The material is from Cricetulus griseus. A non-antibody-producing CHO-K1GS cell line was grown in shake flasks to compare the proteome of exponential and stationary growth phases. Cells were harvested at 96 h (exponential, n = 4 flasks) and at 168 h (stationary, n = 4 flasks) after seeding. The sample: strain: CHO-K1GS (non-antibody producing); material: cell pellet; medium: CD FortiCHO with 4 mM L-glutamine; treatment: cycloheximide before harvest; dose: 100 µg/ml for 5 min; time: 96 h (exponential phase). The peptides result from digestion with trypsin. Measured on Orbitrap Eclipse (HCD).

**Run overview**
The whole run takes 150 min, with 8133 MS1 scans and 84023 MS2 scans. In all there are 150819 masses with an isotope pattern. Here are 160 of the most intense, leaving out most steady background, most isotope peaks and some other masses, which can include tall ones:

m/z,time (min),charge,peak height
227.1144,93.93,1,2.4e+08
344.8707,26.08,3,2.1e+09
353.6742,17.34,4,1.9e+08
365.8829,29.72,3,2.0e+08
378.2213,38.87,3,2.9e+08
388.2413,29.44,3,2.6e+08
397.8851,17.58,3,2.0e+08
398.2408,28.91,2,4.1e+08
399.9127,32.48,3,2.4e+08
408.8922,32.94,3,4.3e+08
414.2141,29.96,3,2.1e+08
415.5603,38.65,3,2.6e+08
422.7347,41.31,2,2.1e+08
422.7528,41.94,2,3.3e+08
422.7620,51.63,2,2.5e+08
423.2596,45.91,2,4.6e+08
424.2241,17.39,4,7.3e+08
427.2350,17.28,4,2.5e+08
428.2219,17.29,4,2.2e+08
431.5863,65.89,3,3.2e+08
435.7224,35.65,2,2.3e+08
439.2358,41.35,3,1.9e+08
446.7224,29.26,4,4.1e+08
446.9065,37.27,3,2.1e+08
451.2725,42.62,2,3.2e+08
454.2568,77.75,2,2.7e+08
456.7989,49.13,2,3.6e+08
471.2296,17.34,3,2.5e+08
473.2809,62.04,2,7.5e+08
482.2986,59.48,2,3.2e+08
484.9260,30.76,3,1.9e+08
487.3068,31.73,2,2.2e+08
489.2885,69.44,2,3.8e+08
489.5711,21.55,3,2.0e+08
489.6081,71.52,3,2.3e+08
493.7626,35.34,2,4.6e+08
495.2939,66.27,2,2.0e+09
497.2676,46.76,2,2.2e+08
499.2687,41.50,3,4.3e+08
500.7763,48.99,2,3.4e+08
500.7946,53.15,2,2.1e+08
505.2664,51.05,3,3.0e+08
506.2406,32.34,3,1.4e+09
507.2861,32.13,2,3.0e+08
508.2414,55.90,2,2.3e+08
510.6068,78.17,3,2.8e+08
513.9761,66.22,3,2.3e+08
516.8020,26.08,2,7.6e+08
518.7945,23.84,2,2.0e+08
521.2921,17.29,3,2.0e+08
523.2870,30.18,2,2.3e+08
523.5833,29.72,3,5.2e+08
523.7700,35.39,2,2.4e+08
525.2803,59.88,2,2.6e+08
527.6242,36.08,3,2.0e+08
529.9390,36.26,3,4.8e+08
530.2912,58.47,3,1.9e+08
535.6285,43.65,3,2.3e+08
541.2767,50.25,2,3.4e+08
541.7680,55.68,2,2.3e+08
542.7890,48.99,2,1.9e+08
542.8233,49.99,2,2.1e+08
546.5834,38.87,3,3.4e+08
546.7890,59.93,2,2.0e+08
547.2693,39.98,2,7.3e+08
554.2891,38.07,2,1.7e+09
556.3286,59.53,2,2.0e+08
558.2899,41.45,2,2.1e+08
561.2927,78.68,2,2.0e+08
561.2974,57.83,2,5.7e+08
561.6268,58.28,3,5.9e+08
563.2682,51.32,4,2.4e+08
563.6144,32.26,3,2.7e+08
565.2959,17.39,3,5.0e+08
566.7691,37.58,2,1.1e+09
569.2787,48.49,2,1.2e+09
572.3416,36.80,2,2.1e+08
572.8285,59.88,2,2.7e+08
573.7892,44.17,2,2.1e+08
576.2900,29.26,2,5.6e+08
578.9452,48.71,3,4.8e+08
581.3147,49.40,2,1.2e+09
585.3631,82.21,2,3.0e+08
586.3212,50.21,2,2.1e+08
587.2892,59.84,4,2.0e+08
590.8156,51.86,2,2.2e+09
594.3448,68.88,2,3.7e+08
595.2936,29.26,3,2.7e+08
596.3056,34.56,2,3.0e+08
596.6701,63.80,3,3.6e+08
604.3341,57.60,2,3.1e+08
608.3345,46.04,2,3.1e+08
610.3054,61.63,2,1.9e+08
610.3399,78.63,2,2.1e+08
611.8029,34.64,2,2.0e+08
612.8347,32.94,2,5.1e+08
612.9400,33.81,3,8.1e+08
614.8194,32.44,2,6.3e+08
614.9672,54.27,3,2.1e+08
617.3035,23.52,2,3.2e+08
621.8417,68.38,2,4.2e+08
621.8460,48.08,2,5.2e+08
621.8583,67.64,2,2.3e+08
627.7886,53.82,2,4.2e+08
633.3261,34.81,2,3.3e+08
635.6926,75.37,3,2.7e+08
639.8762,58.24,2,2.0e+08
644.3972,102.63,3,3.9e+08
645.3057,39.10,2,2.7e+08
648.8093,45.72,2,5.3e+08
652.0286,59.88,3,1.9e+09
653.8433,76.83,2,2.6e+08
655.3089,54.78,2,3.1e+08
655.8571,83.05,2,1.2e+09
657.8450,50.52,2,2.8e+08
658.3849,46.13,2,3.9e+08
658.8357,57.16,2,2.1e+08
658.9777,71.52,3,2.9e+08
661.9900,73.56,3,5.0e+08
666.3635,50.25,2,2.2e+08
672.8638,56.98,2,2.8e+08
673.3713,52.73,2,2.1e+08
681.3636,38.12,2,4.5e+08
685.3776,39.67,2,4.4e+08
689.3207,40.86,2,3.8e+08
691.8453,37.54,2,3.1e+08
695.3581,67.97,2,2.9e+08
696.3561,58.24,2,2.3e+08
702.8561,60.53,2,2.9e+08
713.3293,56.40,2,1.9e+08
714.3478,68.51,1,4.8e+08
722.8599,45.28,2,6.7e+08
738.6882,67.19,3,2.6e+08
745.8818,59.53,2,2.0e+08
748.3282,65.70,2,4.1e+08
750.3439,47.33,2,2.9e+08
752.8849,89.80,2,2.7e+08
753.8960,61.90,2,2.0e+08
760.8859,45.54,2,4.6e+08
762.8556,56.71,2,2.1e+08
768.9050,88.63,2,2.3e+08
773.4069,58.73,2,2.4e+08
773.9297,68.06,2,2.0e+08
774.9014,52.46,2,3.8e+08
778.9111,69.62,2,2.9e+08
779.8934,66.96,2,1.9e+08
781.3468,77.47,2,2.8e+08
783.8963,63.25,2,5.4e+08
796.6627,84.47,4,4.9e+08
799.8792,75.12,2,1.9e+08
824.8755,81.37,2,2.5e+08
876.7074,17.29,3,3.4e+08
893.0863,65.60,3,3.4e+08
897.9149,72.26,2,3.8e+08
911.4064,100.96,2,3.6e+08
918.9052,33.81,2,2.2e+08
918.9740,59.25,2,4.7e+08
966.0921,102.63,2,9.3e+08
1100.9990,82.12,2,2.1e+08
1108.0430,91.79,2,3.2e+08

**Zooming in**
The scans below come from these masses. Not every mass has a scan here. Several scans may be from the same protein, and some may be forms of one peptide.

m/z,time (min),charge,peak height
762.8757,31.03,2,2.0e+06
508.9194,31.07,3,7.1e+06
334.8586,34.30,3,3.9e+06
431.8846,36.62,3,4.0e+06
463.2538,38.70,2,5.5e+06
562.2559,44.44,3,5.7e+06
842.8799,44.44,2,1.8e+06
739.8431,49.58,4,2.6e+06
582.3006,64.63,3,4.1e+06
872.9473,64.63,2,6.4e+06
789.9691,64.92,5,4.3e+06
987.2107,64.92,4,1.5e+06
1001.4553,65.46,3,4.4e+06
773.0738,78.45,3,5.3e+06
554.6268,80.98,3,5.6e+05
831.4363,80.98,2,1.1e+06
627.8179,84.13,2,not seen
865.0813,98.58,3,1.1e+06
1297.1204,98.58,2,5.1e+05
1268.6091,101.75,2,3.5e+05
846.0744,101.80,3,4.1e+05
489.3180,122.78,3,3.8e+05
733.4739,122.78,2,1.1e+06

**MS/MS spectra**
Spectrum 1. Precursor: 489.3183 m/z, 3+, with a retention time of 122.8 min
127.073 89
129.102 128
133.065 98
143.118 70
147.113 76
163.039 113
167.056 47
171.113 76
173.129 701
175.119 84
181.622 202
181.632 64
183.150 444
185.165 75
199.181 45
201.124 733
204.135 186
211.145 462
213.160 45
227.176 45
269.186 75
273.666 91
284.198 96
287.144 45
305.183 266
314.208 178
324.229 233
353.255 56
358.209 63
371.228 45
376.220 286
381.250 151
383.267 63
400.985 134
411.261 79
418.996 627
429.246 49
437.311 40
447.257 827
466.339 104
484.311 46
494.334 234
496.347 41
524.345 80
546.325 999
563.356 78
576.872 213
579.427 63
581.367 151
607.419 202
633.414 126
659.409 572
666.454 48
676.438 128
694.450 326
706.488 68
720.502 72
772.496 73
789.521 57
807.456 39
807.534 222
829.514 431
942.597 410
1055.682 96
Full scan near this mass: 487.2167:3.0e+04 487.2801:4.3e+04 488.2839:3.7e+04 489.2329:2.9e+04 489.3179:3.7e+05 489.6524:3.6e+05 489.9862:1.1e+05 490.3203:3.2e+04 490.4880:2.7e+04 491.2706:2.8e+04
Assigned peaks: 147.113 y1 +K; 204.135 y2 +G; 305.183 y3 +T; 376.220 y4 +A; 447.257 y5 +A; 546.325 y6 +V; 273.666 y6^2; 659.409 y7 +L; 772.496 y8 +L; 829.514 y9 +G; 942.597 y10 +L; 1055.682 y11 +L; 576.872 y12^2 +P; 633.414 y13^2 +I; 201.124 b2 +SL; 314.208 b3 +I; 411.261 b4 +P; 524.345 b5 +L; 694.450 b7 +LG; 807.534 b8 +L; 129.102 y1-H2O; 358.209 y4-H2O; 429.246 y5-H2O; 676.438 b7-H2O; 789.521 b8-H2O; 173.129 a2; 383.267 a4; 496.347 a5; 666.454 a7; 143.118 int. LG-CO; 171.113 int. LG; 183.150 int. IP-CO; 185.165 int. LV-CO; 199.181 int. LI-CO; 211.145 int. IP; 213.160 int. LV; 227.176 int. LI; 284.198 int. LLG; 324.229 int. LIP; 381.250 int. PLLG; 437.311 int. LIPL; 494.334 int. PLLGL; 607.419 int. PLLGLL
Ranked matches:
- SLIPLLGLLVAATGK	99%
Source protein: NADH-ubiquinone oxidoreductase chain 5 (ND5, C9VZQ4)

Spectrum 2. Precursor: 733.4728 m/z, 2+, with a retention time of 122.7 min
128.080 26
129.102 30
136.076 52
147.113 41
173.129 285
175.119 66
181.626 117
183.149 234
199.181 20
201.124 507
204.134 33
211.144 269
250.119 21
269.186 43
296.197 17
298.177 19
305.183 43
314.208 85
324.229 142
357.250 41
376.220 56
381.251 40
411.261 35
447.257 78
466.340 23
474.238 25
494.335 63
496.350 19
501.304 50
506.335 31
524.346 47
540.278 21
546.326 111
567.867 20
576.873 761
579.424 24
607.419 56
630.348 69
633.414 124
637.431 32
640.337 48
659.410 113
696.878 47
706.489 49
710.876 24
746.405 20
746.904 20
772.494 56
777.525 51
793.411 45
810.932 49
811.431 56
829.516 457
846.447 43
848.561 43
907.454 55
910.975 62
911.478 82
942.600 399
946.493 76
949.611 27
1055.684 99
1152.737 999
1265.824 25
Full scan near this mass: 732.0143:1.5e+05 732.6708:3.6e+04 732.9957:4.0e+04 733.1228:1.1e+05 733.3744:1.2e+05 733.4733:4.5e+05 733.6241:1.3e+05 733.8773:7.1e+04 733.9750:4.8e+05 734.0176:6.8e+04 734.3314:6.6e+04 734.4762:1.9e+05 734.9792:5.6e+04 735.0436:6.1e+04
Same neutral mass as scan 1, at another charge and at about the same time. Shared peaks include scan 1's y6, y7, y8, y9, y10, y11, y12^2 and y13^2.
Assigned peaks: 147.113 y1 +K; 204.134 y2 +G; 305.183 y3 +T; 376.220 y4 +A; 447.257 y5 +A; 546.326 y6 +V; 659.410 y7 +L; 772.494 y8 +L; 829.516 y9 +G; 942.600 y10 +L; 1055.684 y11 +L; 1152.737 y12 +P; 576.873 y12^2; 1265.824 y13 +I; 633.414 y13^2; 201.124 b2 +SL; 314.208 b3 +I; 411.261 b4 +P; 524.346 b5 +L; 637.431 b6 +L; 129.102 y1-H2O; 567.867 y12-H2O^2; 296.197 b3-H2O; 506.335 b5-H2O; 173.129 a2; 496.350 a5; 183.149 int. IP-CO; 211.144 int. IP; 324.229 int. LIP; 381.251 int. PLLG; 494.335 int. PLLGL; 607.419 int. PLLGLL
Ranked matches:
- SLIPLLGLLVAATGK	99%
Source protein: NADH-ubiquinone oxidoreductase chain 5 (ND5, C9VZQ4)

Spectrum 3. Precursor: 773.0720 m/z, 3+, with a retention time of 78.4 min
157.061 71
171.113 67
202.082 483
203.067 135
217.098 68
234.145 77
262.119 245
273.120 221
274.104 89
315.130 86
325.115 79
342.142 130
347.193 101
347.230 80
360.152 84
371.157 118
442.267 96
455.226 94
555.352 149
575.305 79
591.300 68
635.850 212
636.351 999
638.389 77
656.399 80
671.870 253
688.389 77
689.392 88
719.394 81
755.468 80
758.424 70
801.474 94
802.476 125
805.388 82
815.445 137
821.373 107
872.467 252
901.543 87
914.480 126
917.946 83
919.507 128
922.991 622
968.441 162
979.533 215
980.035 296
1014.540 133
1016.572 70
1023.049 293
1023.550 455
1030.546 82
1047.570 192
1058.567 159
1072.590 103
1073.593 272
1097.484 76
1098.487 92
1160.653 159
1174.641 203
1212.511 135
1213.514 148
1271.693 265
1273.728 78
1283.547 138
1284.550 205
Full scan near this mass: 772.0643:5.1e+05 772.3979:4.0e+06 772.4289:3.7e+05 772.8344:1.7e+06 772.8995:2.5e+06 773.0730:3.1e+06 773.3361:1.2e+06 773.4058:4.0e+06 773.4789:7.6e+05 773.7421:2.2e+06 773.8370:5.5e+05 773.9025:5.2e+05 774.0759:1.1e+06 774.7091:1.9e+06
Assigned peaks: 234.145 y2 +SK; 347.230 y3 +L; 591.300 y5 +ED; 719.394 y6 +K; 919.507 y8 +SL; 1047.570 y9 +Q; 1160.653 y10 +I; 1273.728 y11 +L; 758.424 y13^2 +QN; 815.445 y14^2 +N; 872.467 y15^2 +N; 922.991 y16^2 +T; 979.533 y17^2 +L; 1023.049 y18^2 +S; 1058.567 y19^2 +A; 202.082 b2 +SN; 273.120 b3 +A; 360.152 b4 +S; 1030.546 y9-NH3; 914.480 y16-NH3^2; 1014.540 y18-NH3^2; 342.142 b4-H2O; 455.226 b5-H2O; 442.267 int. LIQS; 980.035 y17^2 13C; 1023.550 y18^2 13C
Ranked matches:
- SNASLTNNQNLIQSLKEDLSK	99%
Source protein: Nucleoprotein TPR (Tpr, A0A8C2MUJ2)
Probable second peptide in the scan: SDAPTGDVLLDEALK, charge 2, m/z 772.40; its peaks: 203.067 b2; 274.104 b3; 371.157 b4; 575.305 y5; 688.389 y6; 801.474 y7; 1072.590 y10

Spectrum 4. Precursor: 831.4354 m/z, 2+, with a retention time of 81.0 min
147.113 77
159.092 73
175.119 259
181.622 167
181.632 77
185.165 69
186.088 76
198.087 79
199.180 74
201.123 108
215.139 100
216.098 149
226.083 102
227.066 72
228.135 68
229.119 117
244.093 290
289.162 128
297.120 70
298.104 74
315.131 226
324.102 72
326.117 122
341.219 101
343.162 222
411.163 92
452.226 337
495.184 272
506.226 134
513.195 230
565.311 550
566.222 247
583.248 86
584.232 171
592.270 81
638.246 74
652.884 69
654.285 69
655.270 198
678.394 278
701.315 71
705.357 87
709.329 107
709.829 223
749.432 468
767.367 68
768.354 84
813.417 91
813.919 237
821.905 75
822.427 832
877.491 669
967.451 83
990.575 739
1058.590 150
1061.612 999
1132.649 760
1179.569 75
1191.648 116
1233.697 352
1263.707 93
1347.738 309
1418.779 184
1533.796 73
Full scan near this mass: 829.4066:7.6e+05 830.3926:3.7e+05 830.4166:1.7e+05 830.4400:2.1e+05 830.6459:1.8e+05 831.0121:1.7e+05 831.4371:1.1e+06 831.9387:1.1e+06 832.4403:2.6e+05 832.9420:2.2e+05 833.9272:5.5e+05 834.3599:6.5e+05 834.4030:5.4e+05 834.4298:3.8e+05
Assigned peaks: 175.119 y1 +R; 289.162 y2 +N; 452.226 y3 +Y; 565.311 y4 +L; 678.394 y5 +I; 749.432 y6 +A; 877.491 y7 +Q; 990.575 y8 +L; 1061.612 y9 +A; 1132.649 y10 +A; 1233.697 y11 +T; 1347.738 y12 +N; 1418.779 y13 +A; 1533.796 y14 +D; 244.093 b2 +QD; 315.131 b3 +A; 226.083 b2-H2O; 227.066 b2-NH3; 297.120 b3-H2O; 298.104 b3-NH3; 411.163 b4-H2O; 513.195 b5-NH3; 583.248 b6-H2O; 584.232 b6-NH3; 654.285 b7-H2O; 655.270 b7-NH3; 767.367 b8-H2O; 768.354 b8-NH3; 967.451 b10-NH3; 216.098 a2; 822.427 prec-H2O^2; 186.088 int. AN
Ranked matches:
- QDANTAALQAILYNR	99%
Source protein: NADH-ubiquinone oxidoreductase chain 5 (ND5, C9VZQ4)

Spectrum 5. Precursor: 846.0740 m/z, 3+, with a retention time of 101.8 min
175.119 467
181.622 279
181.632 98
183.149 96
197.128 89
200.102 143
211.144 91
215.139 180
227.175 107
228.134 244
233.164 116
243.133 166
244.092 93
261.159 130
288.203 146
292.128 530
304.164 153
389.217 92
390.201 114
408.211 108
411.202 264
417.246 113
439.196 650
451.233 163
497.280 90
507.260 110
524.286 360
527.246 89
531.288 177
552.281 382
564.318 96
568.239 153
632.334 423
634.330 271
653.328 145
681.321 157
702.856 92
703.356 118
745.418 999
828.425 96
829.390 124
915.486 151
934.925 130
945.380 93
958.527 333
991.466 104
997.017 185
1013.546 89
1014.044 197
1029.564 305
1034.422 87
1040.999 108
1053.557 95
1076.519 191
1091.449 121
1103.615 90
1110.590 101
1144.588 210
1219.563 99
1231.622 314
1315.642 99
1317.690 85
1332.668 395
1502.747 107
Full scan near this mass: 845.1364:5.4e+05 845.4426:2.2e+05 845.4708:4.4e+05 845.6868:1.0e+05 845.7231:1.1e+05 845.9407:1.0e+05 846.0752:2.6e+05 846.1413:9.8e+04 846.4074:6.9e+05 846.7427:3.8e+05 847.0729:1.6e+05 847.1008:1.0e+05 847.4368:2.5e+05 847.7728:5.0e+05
Assigned peaks: 175.119 y1 +R; 288.203 y2 +L; 417.246 y3 +E; 531.288 y4 +N; 632.334 y5 +T; 745.418 y6 +L; 958.527 y8 +NV; 1029.564 y9 +A; 1144.588 y10 +D; 1231.622 y11 +S; 1332.668 y12 +T; 228.134 b2 +LN; 1034.422 b10; 1091.449 b11 +G; 1315.642 y12-NH3; 828.425 y16-NH3^2; 945.380 b9-H2O
Ranked matches:
- LNEDMACSVAGITSDANVLTNELR	99%
Source protein: Proteasome subunit alpha type (Psma4, G3H0C2)

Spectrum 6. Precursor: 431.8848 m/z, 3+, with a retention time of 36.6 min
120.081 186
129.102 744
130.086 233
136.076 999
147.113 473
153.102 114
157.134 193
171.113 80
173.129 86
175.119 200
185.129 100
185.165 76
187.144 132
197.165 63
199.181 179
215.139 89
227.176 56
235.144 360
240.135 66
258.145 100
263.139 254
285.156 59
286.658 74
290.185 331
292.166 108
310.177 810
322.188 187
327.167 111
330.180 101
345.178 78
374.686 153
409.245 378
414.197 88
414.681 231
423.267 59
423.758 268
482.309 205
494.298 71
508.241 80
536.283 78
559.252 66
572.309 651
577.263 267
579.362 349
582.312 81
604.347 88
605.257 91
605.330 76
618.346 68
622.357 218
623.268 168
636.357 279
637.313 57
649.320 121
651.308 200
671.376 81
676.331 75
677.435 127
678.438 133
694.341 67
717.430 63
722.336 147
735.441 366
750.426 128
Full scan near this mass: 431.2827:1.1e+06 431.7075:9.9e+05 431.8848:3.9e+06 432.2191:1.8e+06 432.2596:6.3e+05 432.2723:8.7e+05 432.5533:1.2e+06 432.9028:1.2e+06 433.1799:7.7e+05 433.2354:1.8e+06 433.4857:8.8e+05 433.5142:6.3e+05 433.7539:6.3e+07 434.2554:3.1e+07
Assigned peaks: 147.113 y1 +K; 310.177 y2 +Y; 409.245 y3 +V; 572.309 y4 +Y; 286.658 y4^2; 671.376 y5 +V; 258.145 b2 +KE; 345.178 b3 +S; 508.241 b4 +Y; 623.268 b5 +S[+27.9949]; 722.336 b6 +V; 129.102 y1-H2O; 130.086 y1-NH3; 292.166 y2-H2O; 240.135 b2-H2O; 327.167 b3-H2O; 605.257 b5-H2O; 694.341 a6; 136.076 immonium Y
Ranked matches:
- KESYS[+27.9949]VYVYK	90%
Source protein: Histone H2B (I79_008696, G3HDT0)

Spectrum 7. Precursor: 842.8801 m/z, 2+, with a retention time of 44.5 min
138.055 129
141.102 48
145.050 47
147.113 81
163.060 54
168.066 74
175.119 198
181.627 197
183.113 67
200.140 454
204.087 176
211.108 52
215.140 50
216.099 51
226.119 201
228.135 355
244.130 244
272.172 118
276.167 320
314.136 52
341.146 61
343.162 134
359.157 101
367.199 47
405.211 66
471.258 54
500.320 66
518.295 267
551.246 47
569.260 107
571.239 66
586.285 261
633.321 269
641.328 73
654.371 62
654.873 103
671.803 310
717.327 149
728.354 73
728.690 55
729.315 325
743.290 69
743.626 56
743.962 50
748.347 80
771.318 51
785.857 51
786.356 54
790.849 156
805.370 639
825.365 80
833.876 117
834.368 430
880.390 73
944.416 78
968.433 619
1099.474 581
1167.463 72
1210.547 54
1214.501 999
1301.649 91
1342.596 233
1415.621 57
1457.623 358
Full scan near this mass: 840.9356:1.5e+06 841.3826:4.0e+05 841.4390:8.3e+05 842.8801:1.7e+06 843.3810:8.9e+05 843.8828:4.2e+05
Assigned peaks: 175.119 y1 +R; 276.167 y2 +T; 405.211 y3 +E; 518.295 y4 +L; 633.321 y5 +D; 748.347 y6 +D; 805.370 y7 +G; 968.433 y8 +Y; 1099.474 y9 +M; 1214.501 y10 +D; 1342.596 y11 +K; 671.803 y11^2; 1457.623 y12 +D; 729.315 y12^2; 785.857 y13^2 +L; 228.135 b2 +NL; 343.162 b3 +D; 471.258 b4 +K; 586.285 b5 +D; 717.327 b6 +M; 880.390 b7 +Y; 1167.463 b10 +GDD; 211.108 b2-NH3; 569.260 b5-NH3; 200.140 a2; 833.876 prec-H2O^2; 834.368 prec-NH3^2; 244.130 int. DK; 359.157 int. DKD; 786.356 y13^2 13C
Ranked matches:
- NLDKDMYGDDLETR	99%
Source protein: SNW domain-containing protein 1 (Snw1, G3H633)

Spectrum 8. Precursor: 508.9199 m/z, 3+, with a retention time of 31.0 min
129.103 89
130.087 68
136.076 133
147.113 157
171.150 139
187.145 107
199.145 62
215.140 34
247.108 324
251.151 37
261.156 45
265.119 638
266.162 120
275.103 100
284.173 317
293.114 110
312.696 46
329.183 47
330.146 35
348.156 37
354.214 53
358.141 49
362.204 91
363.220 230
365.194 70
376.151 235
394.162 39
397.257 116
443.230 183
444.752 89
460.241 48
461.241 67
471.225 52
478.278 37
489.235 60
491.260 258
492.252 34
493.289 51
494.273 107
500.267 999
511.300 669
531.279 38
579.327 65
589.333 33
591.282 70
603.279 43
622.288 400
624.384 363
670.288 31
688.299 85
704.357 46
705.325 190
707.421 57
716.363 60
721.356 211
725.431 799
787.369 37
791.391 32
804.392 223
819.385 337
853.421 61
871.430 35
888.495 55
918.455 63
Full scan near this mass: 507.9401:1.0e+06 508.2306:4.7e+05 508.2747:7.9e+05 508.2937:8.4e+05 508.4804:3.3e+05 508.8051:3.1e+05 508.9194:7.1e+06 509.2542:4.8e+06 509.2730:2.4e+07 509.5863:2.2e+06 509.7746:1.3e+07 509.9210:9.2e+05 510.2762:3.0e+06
Assigned peaks: 147.113 y1 +K; 261.156 y2 +N; 362.204 y3 +T; 622.288 y5 +ME; 721.356 y6 +V; 460.241 b4; 591.282 b5 +M; 705.325 b6 +N; 804.392 b7 +V; 129.103 y1-H2O; 130.087 y1-NH3; 688.299 b6-NH3; 787.369 b7-NH3; 443.230 b8-H2O^2
Ranked matches:
- KTETMNVVMETNK	99%
Source protein: Nucleoprotein TPR (Tpr, A0A8C2MUJ2)
Probable second peptide in the scan: VVDDELATR, charge 2, m/z 509.26; its peaks: 199.145 b2; 589.333 y5; 704.357 y6; 819.385 y7; 918.455 y8

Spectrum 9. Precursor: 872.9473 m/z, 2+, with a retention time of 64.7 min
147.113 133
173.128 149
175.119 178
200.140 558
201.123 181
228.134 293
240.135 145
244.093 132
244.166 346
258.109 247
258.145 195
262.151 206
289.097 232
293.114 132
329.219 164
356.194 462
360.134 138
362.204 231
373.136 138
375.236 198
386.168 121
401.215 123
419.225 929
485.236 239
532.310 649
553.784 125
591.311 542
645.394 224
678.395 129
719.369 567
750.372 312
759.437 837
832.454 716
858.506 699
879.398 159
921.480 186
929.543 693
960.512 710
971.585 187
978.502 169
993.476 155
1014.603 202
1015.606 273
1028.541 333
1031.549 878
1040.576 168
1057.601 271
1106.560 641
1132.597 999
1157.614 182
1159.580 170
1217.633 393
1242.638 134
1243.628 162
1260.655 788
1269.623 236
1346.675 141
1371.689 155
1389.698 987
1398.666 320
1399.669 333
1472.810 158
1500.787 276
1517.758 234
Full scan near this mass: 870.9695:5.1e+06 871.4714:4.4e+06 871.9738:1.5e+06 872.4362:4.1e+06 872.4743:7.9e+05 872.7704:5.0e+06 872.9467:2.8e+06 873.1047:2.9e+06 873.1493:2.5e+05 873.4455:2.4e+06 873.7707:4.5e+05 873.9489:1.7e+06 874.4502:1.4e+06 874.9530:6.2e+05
Assigned peaks: 175.119 y1 +R; 262.151 y2 +S; 375.236 y3 +L; 591.311 y5 +SE; 719.369 y6 +Q; 832.454 y7 +L; 960.512 y8 +Q; 1031.549 y9 +A; 1132.597 y10 +T; 1260.655 y11 +Q; 1389.698 y12 +E; 1517.758 y13 +Q; 228.134 b2 +NL; 356.194 b3 +Q; 485.236 b4 +E; 1242.638 y11-H2O; 1243.628 y11-NH3; 1371.689 y12-H2O; 750.372 y13-H2O^2; 200.140 a2; 173.128 int. LS-CO; 201.123 int. LS; 258.109 int. QE; 386.168 int. QEQ
Ranked matches:
- NLQEQTAQLQSELSR	99%
Source protein: Nucleoprotein TPR (Tpr, A0A8C2MUJ2)

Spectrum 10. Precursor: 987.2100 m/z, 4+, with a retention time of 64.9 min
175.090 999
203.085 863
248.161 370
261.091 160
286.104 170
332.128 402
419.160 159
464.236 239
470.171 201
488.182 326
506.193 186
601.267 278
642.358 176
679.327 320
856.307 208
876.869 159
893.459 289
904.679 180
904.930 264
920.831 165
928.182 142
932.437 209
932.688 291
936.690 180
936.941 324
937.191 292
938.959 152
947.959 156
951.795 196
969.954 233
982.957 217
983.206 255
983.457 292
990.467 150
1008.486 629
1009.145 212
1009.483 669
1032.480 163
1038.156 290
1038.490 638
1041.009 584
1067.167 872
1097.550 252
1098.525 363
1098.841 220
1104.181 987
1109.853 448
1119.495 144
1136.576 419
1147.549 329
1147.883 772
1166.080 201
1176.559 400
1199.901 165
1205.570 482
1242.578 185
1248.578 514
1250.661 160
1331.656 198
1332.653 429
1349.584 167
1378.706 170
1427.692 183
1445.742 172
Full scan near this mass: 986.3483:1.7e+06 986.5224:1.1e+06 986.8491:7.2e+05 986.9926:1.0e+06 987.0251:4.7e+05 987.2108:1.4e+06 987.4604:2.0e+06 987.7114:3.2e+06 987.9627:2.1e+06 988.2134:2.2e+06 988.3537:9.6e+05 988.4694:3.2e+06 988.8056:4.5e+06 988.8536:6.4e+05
Assigned peaks: 248.161 y2 +TK; 464.236 y4 +SE; 679.327 y6 +SQ; 893.459 y8 +TL; 1008.486 y9 +D; 1136.576 y10 +K; 1378.706 y12 +EL; 947.959 y16^2; 1041.009 y18^2 +SV; 1097.550 y19^2 +I; 1166.080 y20^2 +H; 951.795 y24^3; 1009.145 y26^3 +GD; 1038.156 y27^3 +S; 1067.167 y28^3 +S; 1109.853 y29^3 +Q; 1147.549 y30^3 +I; 1176.559 y31^3 +S; 1205.570 y32^3 +S; 1248.578 y33^3 +E; 936.690 y33^4; 203.085 b2 +AM; 332.128 b3 +E; 419.160 b4 +S; 506.193 b5 +S; 876.869 b16^2; 990.467 y9-H2O; 938.959 y16-H2O^2; 488.182 b5-H2O; 601.267 b6-H2O; 175.090 a2; 982.957 prec-NH3^4; 261.091 int. ME; 936.941 y33^4 13C; 937.191 y33^4 13C2; 983.206 prec-NH3^4 13C; 983.457 prec-NH3^4 13C2; 1009.483 y26^3 13C; 1038.490 y27^3 13C; 1147.883 y30^3 13C
Ranked matches:
- AMESSIQSSGDHQEQHISVQEMQELKDTLSQSETK	99%
Source protein: Nucleoprotein TPR (Tpr, A0A8C2MUJ2)

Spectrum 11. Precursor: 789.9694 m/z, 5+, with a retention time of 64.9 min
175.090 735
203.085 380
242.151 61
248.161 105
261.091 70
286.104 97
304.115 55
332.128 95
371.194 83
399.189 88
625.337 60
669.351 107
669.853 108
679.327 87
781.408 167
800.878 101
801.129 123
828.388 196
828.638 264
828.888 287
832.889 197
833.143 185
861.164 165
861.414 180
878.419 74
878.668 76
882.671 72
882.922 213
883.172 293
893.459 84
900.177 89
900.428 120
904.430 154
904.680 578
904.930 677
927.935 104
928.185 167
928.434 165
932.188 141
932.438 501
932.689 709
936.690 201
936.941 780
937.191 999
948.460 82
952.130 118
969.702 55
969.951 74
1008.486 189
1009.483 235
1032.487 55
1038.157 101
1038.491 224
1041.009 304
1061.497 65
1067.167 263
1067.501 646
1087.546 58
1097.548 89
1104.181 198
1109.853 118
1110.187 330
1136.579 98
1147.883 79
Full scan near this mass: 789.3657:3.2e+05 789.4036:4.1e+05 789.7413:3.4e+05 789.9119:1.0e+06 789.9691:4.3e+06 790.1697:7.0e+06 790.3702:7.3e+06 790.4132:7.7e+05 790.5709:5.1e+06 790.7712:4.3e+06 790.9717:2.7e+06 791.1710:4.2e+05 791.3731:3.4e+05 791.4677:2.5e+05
Same neutral mass as scan 10, at another charge and at about the same time. Recurring here: that scan's y8, y9, y10, y18^2, y19^2, y27^3, y28^3 and y29^3.
Assigned peaks: 248.161 y2 +TK; 679.327 y6; 893.459 y8 +TL; 1008.486 y9 +D; 1136.579 y10 +K; 625.337 y11^2 +L; 1041.009 y18^2; 1097.548 y19^2 +I; 1038.157 y27^3; 1067.167 y28^3 +S; 1109.853 y29^3 +Q; 203.085 b2 +AM; 332.128 b3 +E; 1032.487 y18-NH3^2; 175.090 a2; 286.104 int. ESS-H2O; 304.115 int. ESS; 371.194 int. QEL; 1009.483 y9 13C; 1038.491 y27^3 13C; 1067.501 y28^3 13C; 1110.187 y29^3 13C
Ranked matches:
- AMESSIQSSGDHQEQHISVQEMQELKDTLSQSETK	90%
Source protein: Nucleoprotein TPR (Tpr, A0A8C2MUJ2)

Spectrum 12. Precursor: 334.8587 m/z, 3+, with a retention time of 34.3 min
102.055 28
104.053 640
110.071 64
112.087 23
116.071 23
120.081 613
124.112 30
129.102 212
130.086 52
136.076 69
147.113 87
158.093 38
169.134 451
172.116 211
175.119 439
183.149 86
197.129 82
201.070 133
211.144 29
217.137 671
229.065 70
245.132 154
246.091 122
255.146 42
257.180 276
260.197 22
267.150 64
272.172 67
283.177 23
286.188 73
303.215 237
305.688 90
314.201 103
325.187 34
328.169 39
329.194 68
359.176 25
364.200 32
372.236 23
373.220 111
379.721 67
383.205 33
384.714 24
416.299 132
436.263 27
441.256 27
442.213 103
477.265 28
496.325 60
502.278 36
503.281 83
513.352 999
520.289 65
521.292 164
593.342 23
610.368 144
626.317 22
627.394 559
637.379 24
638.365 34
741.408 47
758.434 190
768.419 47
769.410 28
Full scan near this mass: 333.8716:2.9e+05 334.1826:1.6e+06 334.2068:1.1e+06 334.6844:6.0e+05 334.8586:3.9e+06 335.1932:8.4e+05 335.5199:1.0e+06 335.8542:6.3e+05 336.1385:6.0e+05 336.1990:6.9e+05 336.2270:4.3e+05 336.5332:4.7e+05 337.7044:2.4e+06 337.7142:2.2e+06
Assigned peaks: 175.119 y1 +R; 303.215 y2 +K; 416.299 y3 +I; 513.352 y4 +P; 257.180 y4^2; 627.394 y5 +N; 314.201 y5^2; 758.434 y6 +M; 379.721 y6^2; 436.263 y7^2 +L; 245.132 b2 +ML; 158.093 y1-NH3; 286.188 y2-NH3; 496.325 y4-NH3; 610.368 y5-NH3; 305.688 y5-NH3^2; 741.408 y6-NH3; 217.137 a2; 183.149 int. PI-CO; 211.144 int. PI; 246.091 int. MN; 325.187 int. NPI; 359.176 int. LMN; 104.053 immonium M; 112.087 immonium R-NH3
Ranked matches:
- MLMNPIKR	99%
Source protein: NADH-ubiquinone oxidoreductase chain 5 (ND5, C9VZQ4)

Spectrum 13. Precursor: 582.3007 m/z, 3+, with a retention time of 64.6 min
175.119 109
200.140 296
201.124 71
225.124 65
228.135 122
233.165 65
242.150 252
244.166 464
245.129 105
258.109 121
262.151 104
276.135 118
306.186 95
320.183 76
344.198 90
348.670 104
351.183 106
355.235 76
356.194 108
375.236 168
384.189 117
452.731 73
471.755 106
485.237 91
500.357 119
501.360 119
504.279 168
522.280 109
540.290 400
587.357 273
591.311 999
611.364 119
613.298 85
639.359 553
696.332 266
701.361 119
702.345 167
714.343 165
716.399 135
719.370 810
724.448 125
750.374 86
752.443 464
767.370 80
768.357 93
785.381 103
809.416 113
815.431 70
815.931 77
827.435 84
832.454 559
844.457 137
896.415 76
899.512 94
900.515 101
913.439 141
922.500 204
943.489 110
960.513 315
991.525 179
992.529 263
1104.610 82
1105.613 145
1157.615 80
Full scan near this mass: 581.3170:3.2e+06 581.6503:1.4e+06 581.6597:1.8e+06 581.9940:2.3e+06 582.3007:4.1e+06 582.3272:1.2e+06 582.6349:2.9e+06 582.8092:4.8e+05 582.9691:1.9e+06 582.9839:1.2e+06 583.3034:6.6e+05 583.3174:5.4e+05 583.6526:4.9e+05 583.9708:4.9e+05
The same neutral mass as scan 9, at another charge and at about the same time. Shared peaks include scan 9's b4, y1, y2, y3, y5, y6, y7 and y8.
Assigned peaks: 175.119 y1 +R; 262.151 y2 +S; 375.236 y3 +L; 504.279 y4 +E; 591.311 y5 +S; 719.370 y6 +Q; 832.454 y7 +L; 960.513 y8 +Q; 815.931 y14^2; 228.135 b2 +NL; 356.194 b3 +Q; 485.237 b4 +E; 613.298 b5 +Q; 714.343 b6 +T; 785.381 b7 +A; 913.439 b8 +Q; 701.361 y6-H2O; 702.345 y6-NH3; 351.183 y6-H2O^2; 815.431 y7-NH3; 943.489 y8-NH3; 471.755 y8-H2O^2; 750.374 y13-H2O^2; 696.332 b6-H2O; 767.370 b7-H2O; 768.357 b7-NH3; 896.415 b8-NH3; 200.140 a2; 201.124 int. LS; 242.150 int. LQ; 258.109 int. QE
Ranked matches:
- NLQEQTAQLQSELSR	99%
Source protein: Nucleoprotein TPR (Tpr, A0A8C2MUJ2)
Probable second peptide in the scan: ARPNTVIFQEPFVPK, charge 3, m/z 581.66; its peaks: 244.166 y2; 540.290 b5; 587.357 y5; 639.359 b6; 716.399 y6; 752.443 b7; 844.457 y7; 899.512 b8; 991.525 y8; 1104.610 y9

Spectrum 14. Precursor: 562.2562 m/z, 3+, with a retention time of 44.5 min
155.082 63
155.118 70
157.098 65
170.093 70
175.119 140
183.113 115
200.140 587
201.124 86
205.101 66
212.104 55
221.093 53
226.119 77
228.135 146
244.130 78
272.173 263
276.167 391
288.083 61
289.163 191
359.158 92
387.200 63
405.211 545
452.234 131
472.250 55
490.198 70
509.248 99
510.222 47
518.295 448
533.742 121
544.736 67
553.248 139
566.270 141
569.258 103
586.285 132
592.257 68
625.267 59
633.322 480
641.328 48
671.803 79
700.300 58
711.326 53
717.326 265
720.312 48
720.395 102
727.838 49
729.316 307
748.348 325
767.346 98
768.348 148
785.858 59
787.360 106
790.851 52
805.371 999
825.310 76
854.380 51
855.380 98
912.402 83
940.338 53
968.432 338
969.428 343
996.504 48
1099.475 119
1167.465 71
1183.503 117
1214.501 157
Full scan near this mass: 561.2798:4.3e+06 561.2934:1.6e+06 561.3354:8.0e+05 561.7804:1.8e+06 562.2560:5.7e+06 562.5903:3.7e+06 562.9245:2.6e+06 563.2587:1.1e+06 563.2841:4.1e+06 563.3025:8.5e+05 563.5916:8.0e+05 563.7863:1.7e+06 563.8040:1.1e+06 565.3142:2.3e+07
The same neutral mass as scan 7, at another charge and at about the same time. Recurring here: that scan's y6, y7, y8, y9, y10, y11^2, y12^2 and y13^2.
Assigned peaks: 175.119 y1 +R; 276.167 y2 +T; 405.211 y3 +E; 518.295 y4 +L; 633.322 y5 +D; 748.348 y6 +D; 805.371 y7 +G; 968.432 y8 +Y; 1099.475 y9 +M; 1214.501 y10 +D; 671.803 y11^2 +K; 729.316 y12^2 +D; 785.858 y13^2 +L; 228.135 b2 +NL; 586.285 b5 +DKD; 717.326 b6 +M; 1167.465 b10; 387.200 y3-H2O; 787.360 y7-H2O; 720.312 y12-H2O^2; 569.258 b5-NH3; 700.300 b6-NH3; 200.140 a2; 221.093 int. YG; 244.130 int. DK; 288.083 int. GDD; 359.158 int. DKD; 490.198 int. DKDM; 969.428 y8 13C
Ranked matches:
- NLDKDMYGDDLETR	99%
Source protein: SNW domain-containing protein 1 (Snw1, G3H633)

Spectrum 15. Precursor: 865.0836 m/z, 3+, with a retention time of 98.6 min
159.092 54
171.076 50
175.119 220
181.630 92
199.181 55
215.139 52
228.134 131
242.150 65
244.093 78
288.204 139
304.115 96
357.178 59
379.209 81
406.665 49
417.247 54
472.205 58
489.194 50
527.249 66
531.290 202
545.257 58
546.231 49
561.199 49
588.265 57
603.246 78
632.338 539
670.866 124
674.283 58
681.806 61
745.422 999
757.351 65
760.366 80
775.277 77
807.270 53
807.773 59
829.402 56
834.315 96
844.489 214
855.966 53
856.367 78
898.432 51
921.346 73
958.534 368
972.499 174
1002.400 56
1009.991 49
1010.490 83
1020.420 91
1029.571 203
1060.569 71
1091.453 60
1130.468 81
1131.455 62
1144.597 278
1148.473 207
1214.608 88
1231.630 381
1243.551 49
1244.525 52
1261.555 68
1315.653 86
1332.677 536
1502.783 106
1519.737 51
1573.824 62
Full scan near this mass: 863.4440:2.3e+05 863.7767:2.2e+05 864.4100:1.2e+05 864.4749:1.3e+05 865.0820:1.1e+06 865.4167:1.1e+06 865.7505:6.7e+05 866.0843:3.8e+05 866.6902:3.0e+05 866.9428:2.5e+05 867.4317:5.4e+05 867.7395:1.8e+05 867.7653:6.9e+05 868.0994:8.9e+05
Compared with scan 5, the neutral mass is about 57.03 Da heavier. Shared peaks include scan 5's y4, y5, y6, y8, y9, y10, y11 and y12. Shifted by that mass: scan 5's b10 to 1091.453, b11 to 1148.473.
Assigned peaks: 175.119 y1 +R; 288.204 y2 +L; 417.247 y3 +E; 531.290 y4 +N; 632.338 y5 +T; 745.422 y6 +L; 844.489 y7 +V; 958.534 y8 +N; 1029.571 y9 +A; 1144.597 y10 +D; 1231.630 y11 +S; 1332.677 y12 +T; 1502.783 y14 +GI; 1573.824 y15 +A; 228.134 b2 +LN; 357.178 b3 +E; 472.205 b4 +D; 603.246 b5 +M; 674.283 b6 +A; 834.315 b7 +C[+57.0215]; 921.346 b8 +S; 1020.420 b9 +V; 1091.453 b10 +A; 1148.473 b11 +G; 1261.555 b12 +I; 1214.608 y11-NH3; 1315.653 y12-NH3; 1002.400 b9-H2O; 1130.468 b11-H2O; 1131.455 b11-NH3; 1243.551 b12-H2O; 1244.525 b12-NH3; 215.139 int. IT; 242.150 int. AGI; 244.093 int. NE; 304.115 int. TSD
Ranked matches:
- LNEDMAC[+57.0215]SVAGITSDANVLTNELR	99%
Source protein: Proteasome subunit alpha type (Psma4, G3H0C2)

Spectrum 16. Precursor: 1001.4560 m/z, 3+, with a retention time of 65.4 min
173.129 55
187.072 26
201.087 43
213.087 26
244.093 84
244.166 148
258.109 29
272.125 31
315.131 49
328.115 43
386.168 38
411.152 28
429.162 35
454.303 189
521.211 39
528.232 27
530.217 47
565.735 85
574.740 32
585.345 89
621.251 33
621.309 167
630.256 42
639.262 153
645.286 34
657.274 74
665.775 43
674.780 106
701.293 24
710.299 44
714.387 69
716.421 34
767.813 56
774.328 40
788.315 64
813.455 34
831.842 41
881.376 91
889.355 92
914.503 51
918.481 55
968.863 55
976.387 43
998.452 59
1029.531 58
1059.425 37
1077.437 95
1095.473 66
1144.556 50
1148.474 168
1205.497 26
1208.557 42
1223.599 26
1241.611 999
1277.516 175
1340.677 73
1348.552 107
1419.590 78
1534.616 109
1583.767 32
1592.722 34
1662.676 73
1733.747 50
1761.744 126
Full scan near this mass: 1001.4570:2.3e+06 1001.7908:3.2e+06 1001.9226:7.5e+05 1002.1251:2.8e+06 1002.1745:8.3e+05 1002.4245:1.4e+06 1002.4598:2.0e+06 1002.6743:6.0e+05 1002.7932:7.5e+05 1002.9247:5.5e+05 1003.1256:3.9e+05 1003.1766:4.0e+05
Assigned peaks: 244.166 y2 +PK; 454.303 y4 +PL; 585.345 y5 +M; 714.387 y6 +E; 813.455 y7 +V; 914.503 y8 +T; 1029.531 y9 +D; 1144.556 y10 +D; 1241.611 y11 +P; 621.309 y11^2; 1340.677 y12 +V; 1583.767 y14 +DQ; 645.286 b5; 774.328 b6 +E; 889.355 b7 +D; 976.387 b8 +S; 1077.437 b9 +T; 1148.474 b10 +A; 574.740 b10^2; 1277.516 b11 +E; 639.262 b11^2; 1348.552 b12 +A; 674.780 b12^2; 1419.590 b13 +A; 710.299 b13^2; 1534.616 b14 +D; 767.813 b14^2; 1662.676 b15 +Q; 831.842 b15^2; 1761.744 b16 +V; 881.376 b16^2; 1223.599 y11-H2O; 1059.425 b9-H2O; 530.217 b9-H2O^2; 565.735 b10-H2O^2; 630.256 b11-H2O^2; 665.775 b12-H2O^2; 701.293 b13-H2O^2; 1733.747 a16; 187.072 int. AD; 201.087 int. AE; 213.087 int. PD; 244.093 int. DQ; 258.109 int. AAD; 272.125 int. AEA; 315.131 int. ADQ; 328.115 int. PDD; 386.168 int. AADQ; 429.162 int. PDDT; 528.232 int. PDDTV; 657.274 int. PDDTVE
Ranked matches:
- TREEEEDSTAEAADQVPDDTVEMPLPK	99%
Source protein: Nucleoprotein TPR (Tpr, A0A8C2MUJ2)

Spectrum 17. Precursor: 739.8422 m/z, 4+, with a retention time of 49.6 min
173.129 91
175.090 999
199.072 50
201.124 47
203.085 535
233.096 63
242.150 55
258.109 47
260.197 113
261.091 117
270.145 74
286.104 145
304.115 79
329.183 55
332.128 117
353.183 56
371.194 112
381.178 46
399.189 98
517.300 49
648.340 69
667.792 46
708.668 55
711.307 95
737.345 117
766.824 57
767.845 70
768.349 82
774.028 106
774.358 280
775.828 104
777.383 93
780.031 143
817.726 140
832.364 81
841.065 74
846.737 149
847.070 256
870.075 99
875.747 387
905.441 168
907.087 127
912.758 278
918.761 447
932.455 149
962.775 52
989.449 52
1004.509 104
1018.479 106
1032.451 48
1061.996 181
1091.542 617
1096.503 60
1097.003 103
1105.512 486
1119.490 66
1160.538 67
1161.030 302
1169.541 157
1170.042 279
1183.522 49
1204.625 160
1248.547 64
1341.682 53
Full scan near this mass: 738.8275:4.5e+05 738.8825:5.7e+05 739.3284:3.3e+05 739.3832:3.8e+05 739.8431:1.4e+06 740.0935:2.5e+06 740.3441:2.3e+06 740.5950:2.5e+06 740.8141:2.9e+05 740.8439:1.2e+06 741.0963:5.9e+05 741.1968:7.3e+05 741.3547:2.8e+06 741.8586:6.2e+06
Relative to scan 11, this peptide measures about 989.47 Da lighter. Recurring here: that scan's b2 and b3. Shifted by that mass, divided by the ion's charge: scan 11's y28^3 to 737.345 (y19^3 here), y29^3 to 780.031 (y20^3 here).
Assigned peaks: 260.197 y2 +LK; 517.300 y4 +QE; 648.340 y5 +M; 777.383 y6 +E; 905.441 y7 +Q; 1004.509 y8 +V; 1091.542 y9 +S; 1204.625 y10 +I; 1341.682 y11 +H; 932.455 y15^2; 1018.479 y17^2 +GD; 1061.996 y18^2 +S; 1105.512 y19^2 +S; 737.345 y19^3; 1169.541 y20^2 +Q; 780.031 y20^3; 817.726 y21^3 +I; 846.737 y22^3 +S; 875.747 y23^3 +S; 918.761 y24^3 +E; 203.085 b2 +AM; 332.128 b3 +E; 1096.503 y19-H2O^2; 1097.003 y19-NH3^2; 1160.538 y20-H2O^2; 1161.030 y20-NH3^2; 175.090 a2; 173.129 int. SI-CO; 201.124 int. SI; 233.096 int. ME-CO; 242.150 int. IQ; 258.109 int. QE; 261.091 int. ME; 286.104 int. ESS-H2O; 304.115 int. ESS; 329.183 int. SIQ; 353.183 int. QEL-H2O; 371.194 int. QEL; 847.070 y22^3 13C; 1170.042 y20^2 13C
Ranked matches:
- AMESSIQSSGDHQEQHISVQEMQELK	99%
Source protein: Nucleoprotein TPR (Tpr, A0A8C2MUJ2)

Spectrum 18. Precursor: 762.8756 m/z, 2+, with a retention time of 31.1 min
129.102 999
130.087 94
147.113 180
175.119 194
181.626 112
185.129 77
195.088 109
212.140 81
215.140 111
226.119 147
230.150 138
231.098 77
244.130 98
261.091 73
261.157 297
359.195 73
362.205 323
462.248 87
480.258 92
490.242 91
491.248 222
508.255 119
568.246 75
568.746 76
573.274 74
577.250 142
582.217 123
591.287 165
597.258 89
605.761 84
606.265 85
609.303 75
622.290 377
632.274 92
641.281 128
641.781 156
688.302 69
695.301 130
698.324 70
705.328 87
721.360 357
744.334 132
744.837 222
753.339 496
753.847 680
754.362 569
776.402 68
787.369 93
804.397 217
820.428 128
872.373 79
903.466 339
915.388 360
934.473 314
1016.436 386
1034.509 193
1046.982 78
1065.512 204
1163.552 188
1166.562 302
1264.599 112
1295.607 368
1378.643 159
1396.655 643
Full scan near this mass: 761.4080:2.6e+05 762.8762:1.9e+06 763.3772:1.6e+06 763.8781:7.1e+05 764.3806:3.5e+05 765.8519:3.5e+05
Same neutral mass as scan 8, in a different charge state and at about the same time. Recurring here: scan 8's b5, b6, b7, y1, y2, y3, y5 and y6.
Assigned peaks: 147.113 y1 +K; 261.157 y2 +N; 362.205 y3 +T; 491.248 y4 +E; 622.290 y5 +M; 721.360 y6 +V; 820.428 y7 +V; 934.473 y8 +N; 1065.512 y9 +M; 1166.562 y10 +T; 1295.607 y11 +E; 1396.655 y12 +T; 230.150 b2 +KT; 359.195 b3 +E; 591.287 b5 +TM; 705.328 b6 +N; 804.397 b7 +V; 903.466 b8 +V; 1034.509 b9 +M; 1163.552 b10 +E; 1264.599 b11 +T; 1378.643 b12 +N; 129.102 y1-H2O; 130.087 y1-NH3; 244.130 y2-NH3; 212.140 b2-H2O; 573.274 b5-H2O; 688.302 b6-NH3; 787.369 b7-NH3; 776.402 a7; 754.362 prec-NH3^2; 231.098 int. TE; 261.091 int. ME
Ranked matches:
- KTETMNVVMETNK	99%
Source protein: Nucleoprotein TPR (Tpr, A0A8C2MUJ2)
Probable second peptide in the scan: ELAGHTGYLSC[+57.0215]C[+57.0215]R, charge 2, m/z 762.34; its peaks: 175.119 y1; 508.255 b5; 582.217 y4; 609.303 b6; 695.301 y5; 915.388 y7; 1016.436 y8

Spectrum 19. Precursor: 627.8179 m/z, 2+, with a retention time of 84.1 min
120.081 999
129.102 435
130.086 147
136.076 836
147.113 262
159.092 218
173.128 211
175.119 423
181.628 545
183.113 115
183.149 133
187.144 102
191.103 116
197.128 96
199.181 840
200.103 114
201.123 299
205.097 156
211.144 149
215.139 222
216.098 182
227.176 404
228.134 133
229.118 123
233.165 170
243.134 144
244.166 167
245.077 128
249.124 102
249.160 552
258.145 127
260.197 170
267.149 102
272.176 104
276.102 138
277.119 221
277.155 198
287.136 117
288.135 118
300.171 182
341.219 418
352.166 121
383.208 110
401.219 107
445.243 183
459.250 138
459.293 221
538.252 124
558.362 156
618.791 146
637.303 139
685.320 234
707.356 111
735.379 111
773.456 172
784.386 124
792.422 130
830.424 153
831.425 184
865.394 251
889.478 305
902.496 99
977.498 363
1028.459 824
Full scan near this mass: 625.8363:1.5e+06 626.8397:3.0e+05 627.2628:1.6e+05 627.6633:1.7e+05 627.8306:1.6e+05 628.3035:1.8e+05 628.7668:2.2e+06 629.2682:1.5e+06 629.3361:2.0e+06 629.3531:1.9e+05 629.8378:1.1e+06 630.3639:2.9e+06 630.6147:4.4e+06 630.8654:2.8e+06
Assigned peaks: 147.113 y1 +K; 538.252 y4 +FS[+27.9949]E; 685.320 y5 +F; 784.386 y6 +V; 1028.459 y8 +DE; 227.176 b2 +LL; 129.102 y1-H2O; 130.086 y1-NH3; 258.145 y2-H2O; 199.181 a2; 120.081 immonium F
Ranked matches:
- LLDEVFFS[+27.9949]EK	90%
Source protein: Proteasome subunit alpha type (Psma4, G3H0C2)

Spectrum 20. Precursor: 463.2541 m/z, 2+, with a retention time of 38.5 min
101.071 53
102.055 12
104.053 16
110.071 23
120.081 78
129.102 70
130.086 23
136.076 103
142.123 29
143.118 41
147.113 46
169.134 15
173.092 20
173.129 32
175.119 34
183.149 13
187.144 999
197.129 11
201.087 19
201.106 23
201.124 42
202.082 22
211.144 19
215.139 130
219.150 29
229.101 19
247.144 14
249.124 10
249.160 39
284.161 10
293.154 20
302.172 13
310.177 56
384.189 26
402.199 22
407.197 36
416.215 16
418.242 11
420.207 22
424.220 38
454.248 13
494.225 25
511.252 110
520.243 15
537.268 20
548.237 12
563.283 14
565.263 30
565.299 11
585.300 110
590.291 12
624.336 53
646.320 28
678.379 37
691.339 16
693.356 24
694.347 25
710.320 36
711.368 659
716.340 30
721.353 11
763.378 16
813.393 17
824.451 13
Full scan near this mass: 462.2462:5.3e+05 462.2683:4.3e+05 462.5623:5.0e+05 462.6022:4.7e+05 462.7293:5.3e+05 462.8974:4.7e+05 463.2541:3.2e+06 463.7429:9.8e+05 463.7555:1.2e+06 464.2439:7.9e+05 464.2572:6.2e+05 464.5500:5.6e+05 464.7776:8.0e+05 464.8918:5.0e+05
Assigned peaks: 147.113 y1 +K; 310.177 y2 +Y; 424.220 y3 +N; 511.252 y4 +S; 624.336 y5 +L; 711.368 y6 +S; 824.451 y7 +I; 215.139 b2 +TI; 302.172 b3 +S; 129.102 y1-H2O; 130.086 y1-NH3; 293.154 y2-NH3; 407.197 y3-NH3; 494.225 y4-NH3; 693.356 y6-H2O; 694.347 y6-NH3; 197.129 b2-H2O; 284.161 b3-H2O; 187.144 a2; 454.248 prec-H2O^2; 173.129 int. IS-CO; 201.124 int. IS; 202.082 int. SN; 402.199 int. SLSN; 136.076 immonium Y
Ranked matches:
- TISLSNYK	99%
Source protein: NADH-ubiquinone oxidoreductase chain 5 (ND5, C9VZQ4)

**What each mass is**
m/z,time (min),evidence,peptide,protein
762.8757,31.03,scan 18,KTETMNVVMETNK,Tpr
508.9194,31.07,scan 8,KTETMNVVMETNK,Tpr
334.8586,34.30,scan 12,MLMNPIKR,ND5
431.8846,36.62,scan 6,KESYS[+27.9949]VYVYK,Histone H2B (G3HDT0)
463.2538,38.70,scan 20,TISLSNYK,ND5
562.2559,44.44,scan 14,NLDKDMYGDDLETR,Snw1
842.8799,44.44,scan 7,NLDKDMYGDDLETR,Snw1
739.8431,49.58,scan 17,AMESSIQSSGDHQEQHISVQEMQELK,Tpr
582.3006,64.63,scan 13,NLQEQTAQLQSELSR,Tpr
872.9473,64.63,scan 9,NLQEQTAQLQSELSR,Tpr
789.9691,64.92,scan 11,AMESSIQSSGDHQEQHISVQEMQELKDTLSQSETK,Tpr
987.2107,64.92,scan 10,AMESSIQSSGDHQEQHISVQEMQELKDTLSQSETK,Tpr
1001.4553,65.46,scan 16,TREEEEDSTAEAADQVPDDTVEMPLPK,Tpr
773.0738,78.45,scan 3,SNASLTNNQNLIQSLKEDLSK,Tpr
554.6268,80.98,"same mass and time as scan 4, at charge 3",QDANTAALQAILYNR,ND5
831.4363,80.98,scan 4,QDANTAALQAILYNR,ND5
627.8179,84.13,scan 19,LLDEVFFS[+27.9949]EK,Psma4
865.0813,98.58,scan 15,LNEDMAC[+57.0215]SVAGITSDANVLTNELR,Psma4
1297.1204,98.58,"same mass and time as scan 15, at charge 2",LNEDMAC[+57.0215]SVAGITSDANVLTNELR,Psma4
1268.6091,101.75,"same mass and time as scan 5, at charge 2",LNEDMACSVAGITSDANVLTNELR,Psma4
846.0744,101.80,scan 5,LNEDMACSVAGITSDANVLTNELR,Psma4
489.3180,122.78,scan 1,SLIPLLGLLVAATGK,ND5
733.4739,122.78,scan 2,SLIPLLGLLVAATGK,ND5

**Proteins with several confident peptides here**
- Scans 1, 2, 4, 12 and 20: 4 peptides of NADH-ubiquinone oxidoreductase chain 5 (ND5, C9VZQ4). These scans cover residues 162-176, 208-222, 448-455 and 564-571 of its 606 residues.
- Scans 3, 8, 9, 10, 11, 13, 16, 17 and 18: 6 peptides of Nucleoprotein TPR (Tpr, A0A8C2MUJ2). These scans cover residues 1335-1347, 1455-1475, 1525-1559, 1583-1597 and 1901-1927 of its 2431 residues.
- Scans 5, 15 and 19: 2 peptides of Proteasome subunit alpha type (Psma4, G3H0C2). These scans cover residues 55-64 and 68-91 of its 261 residues.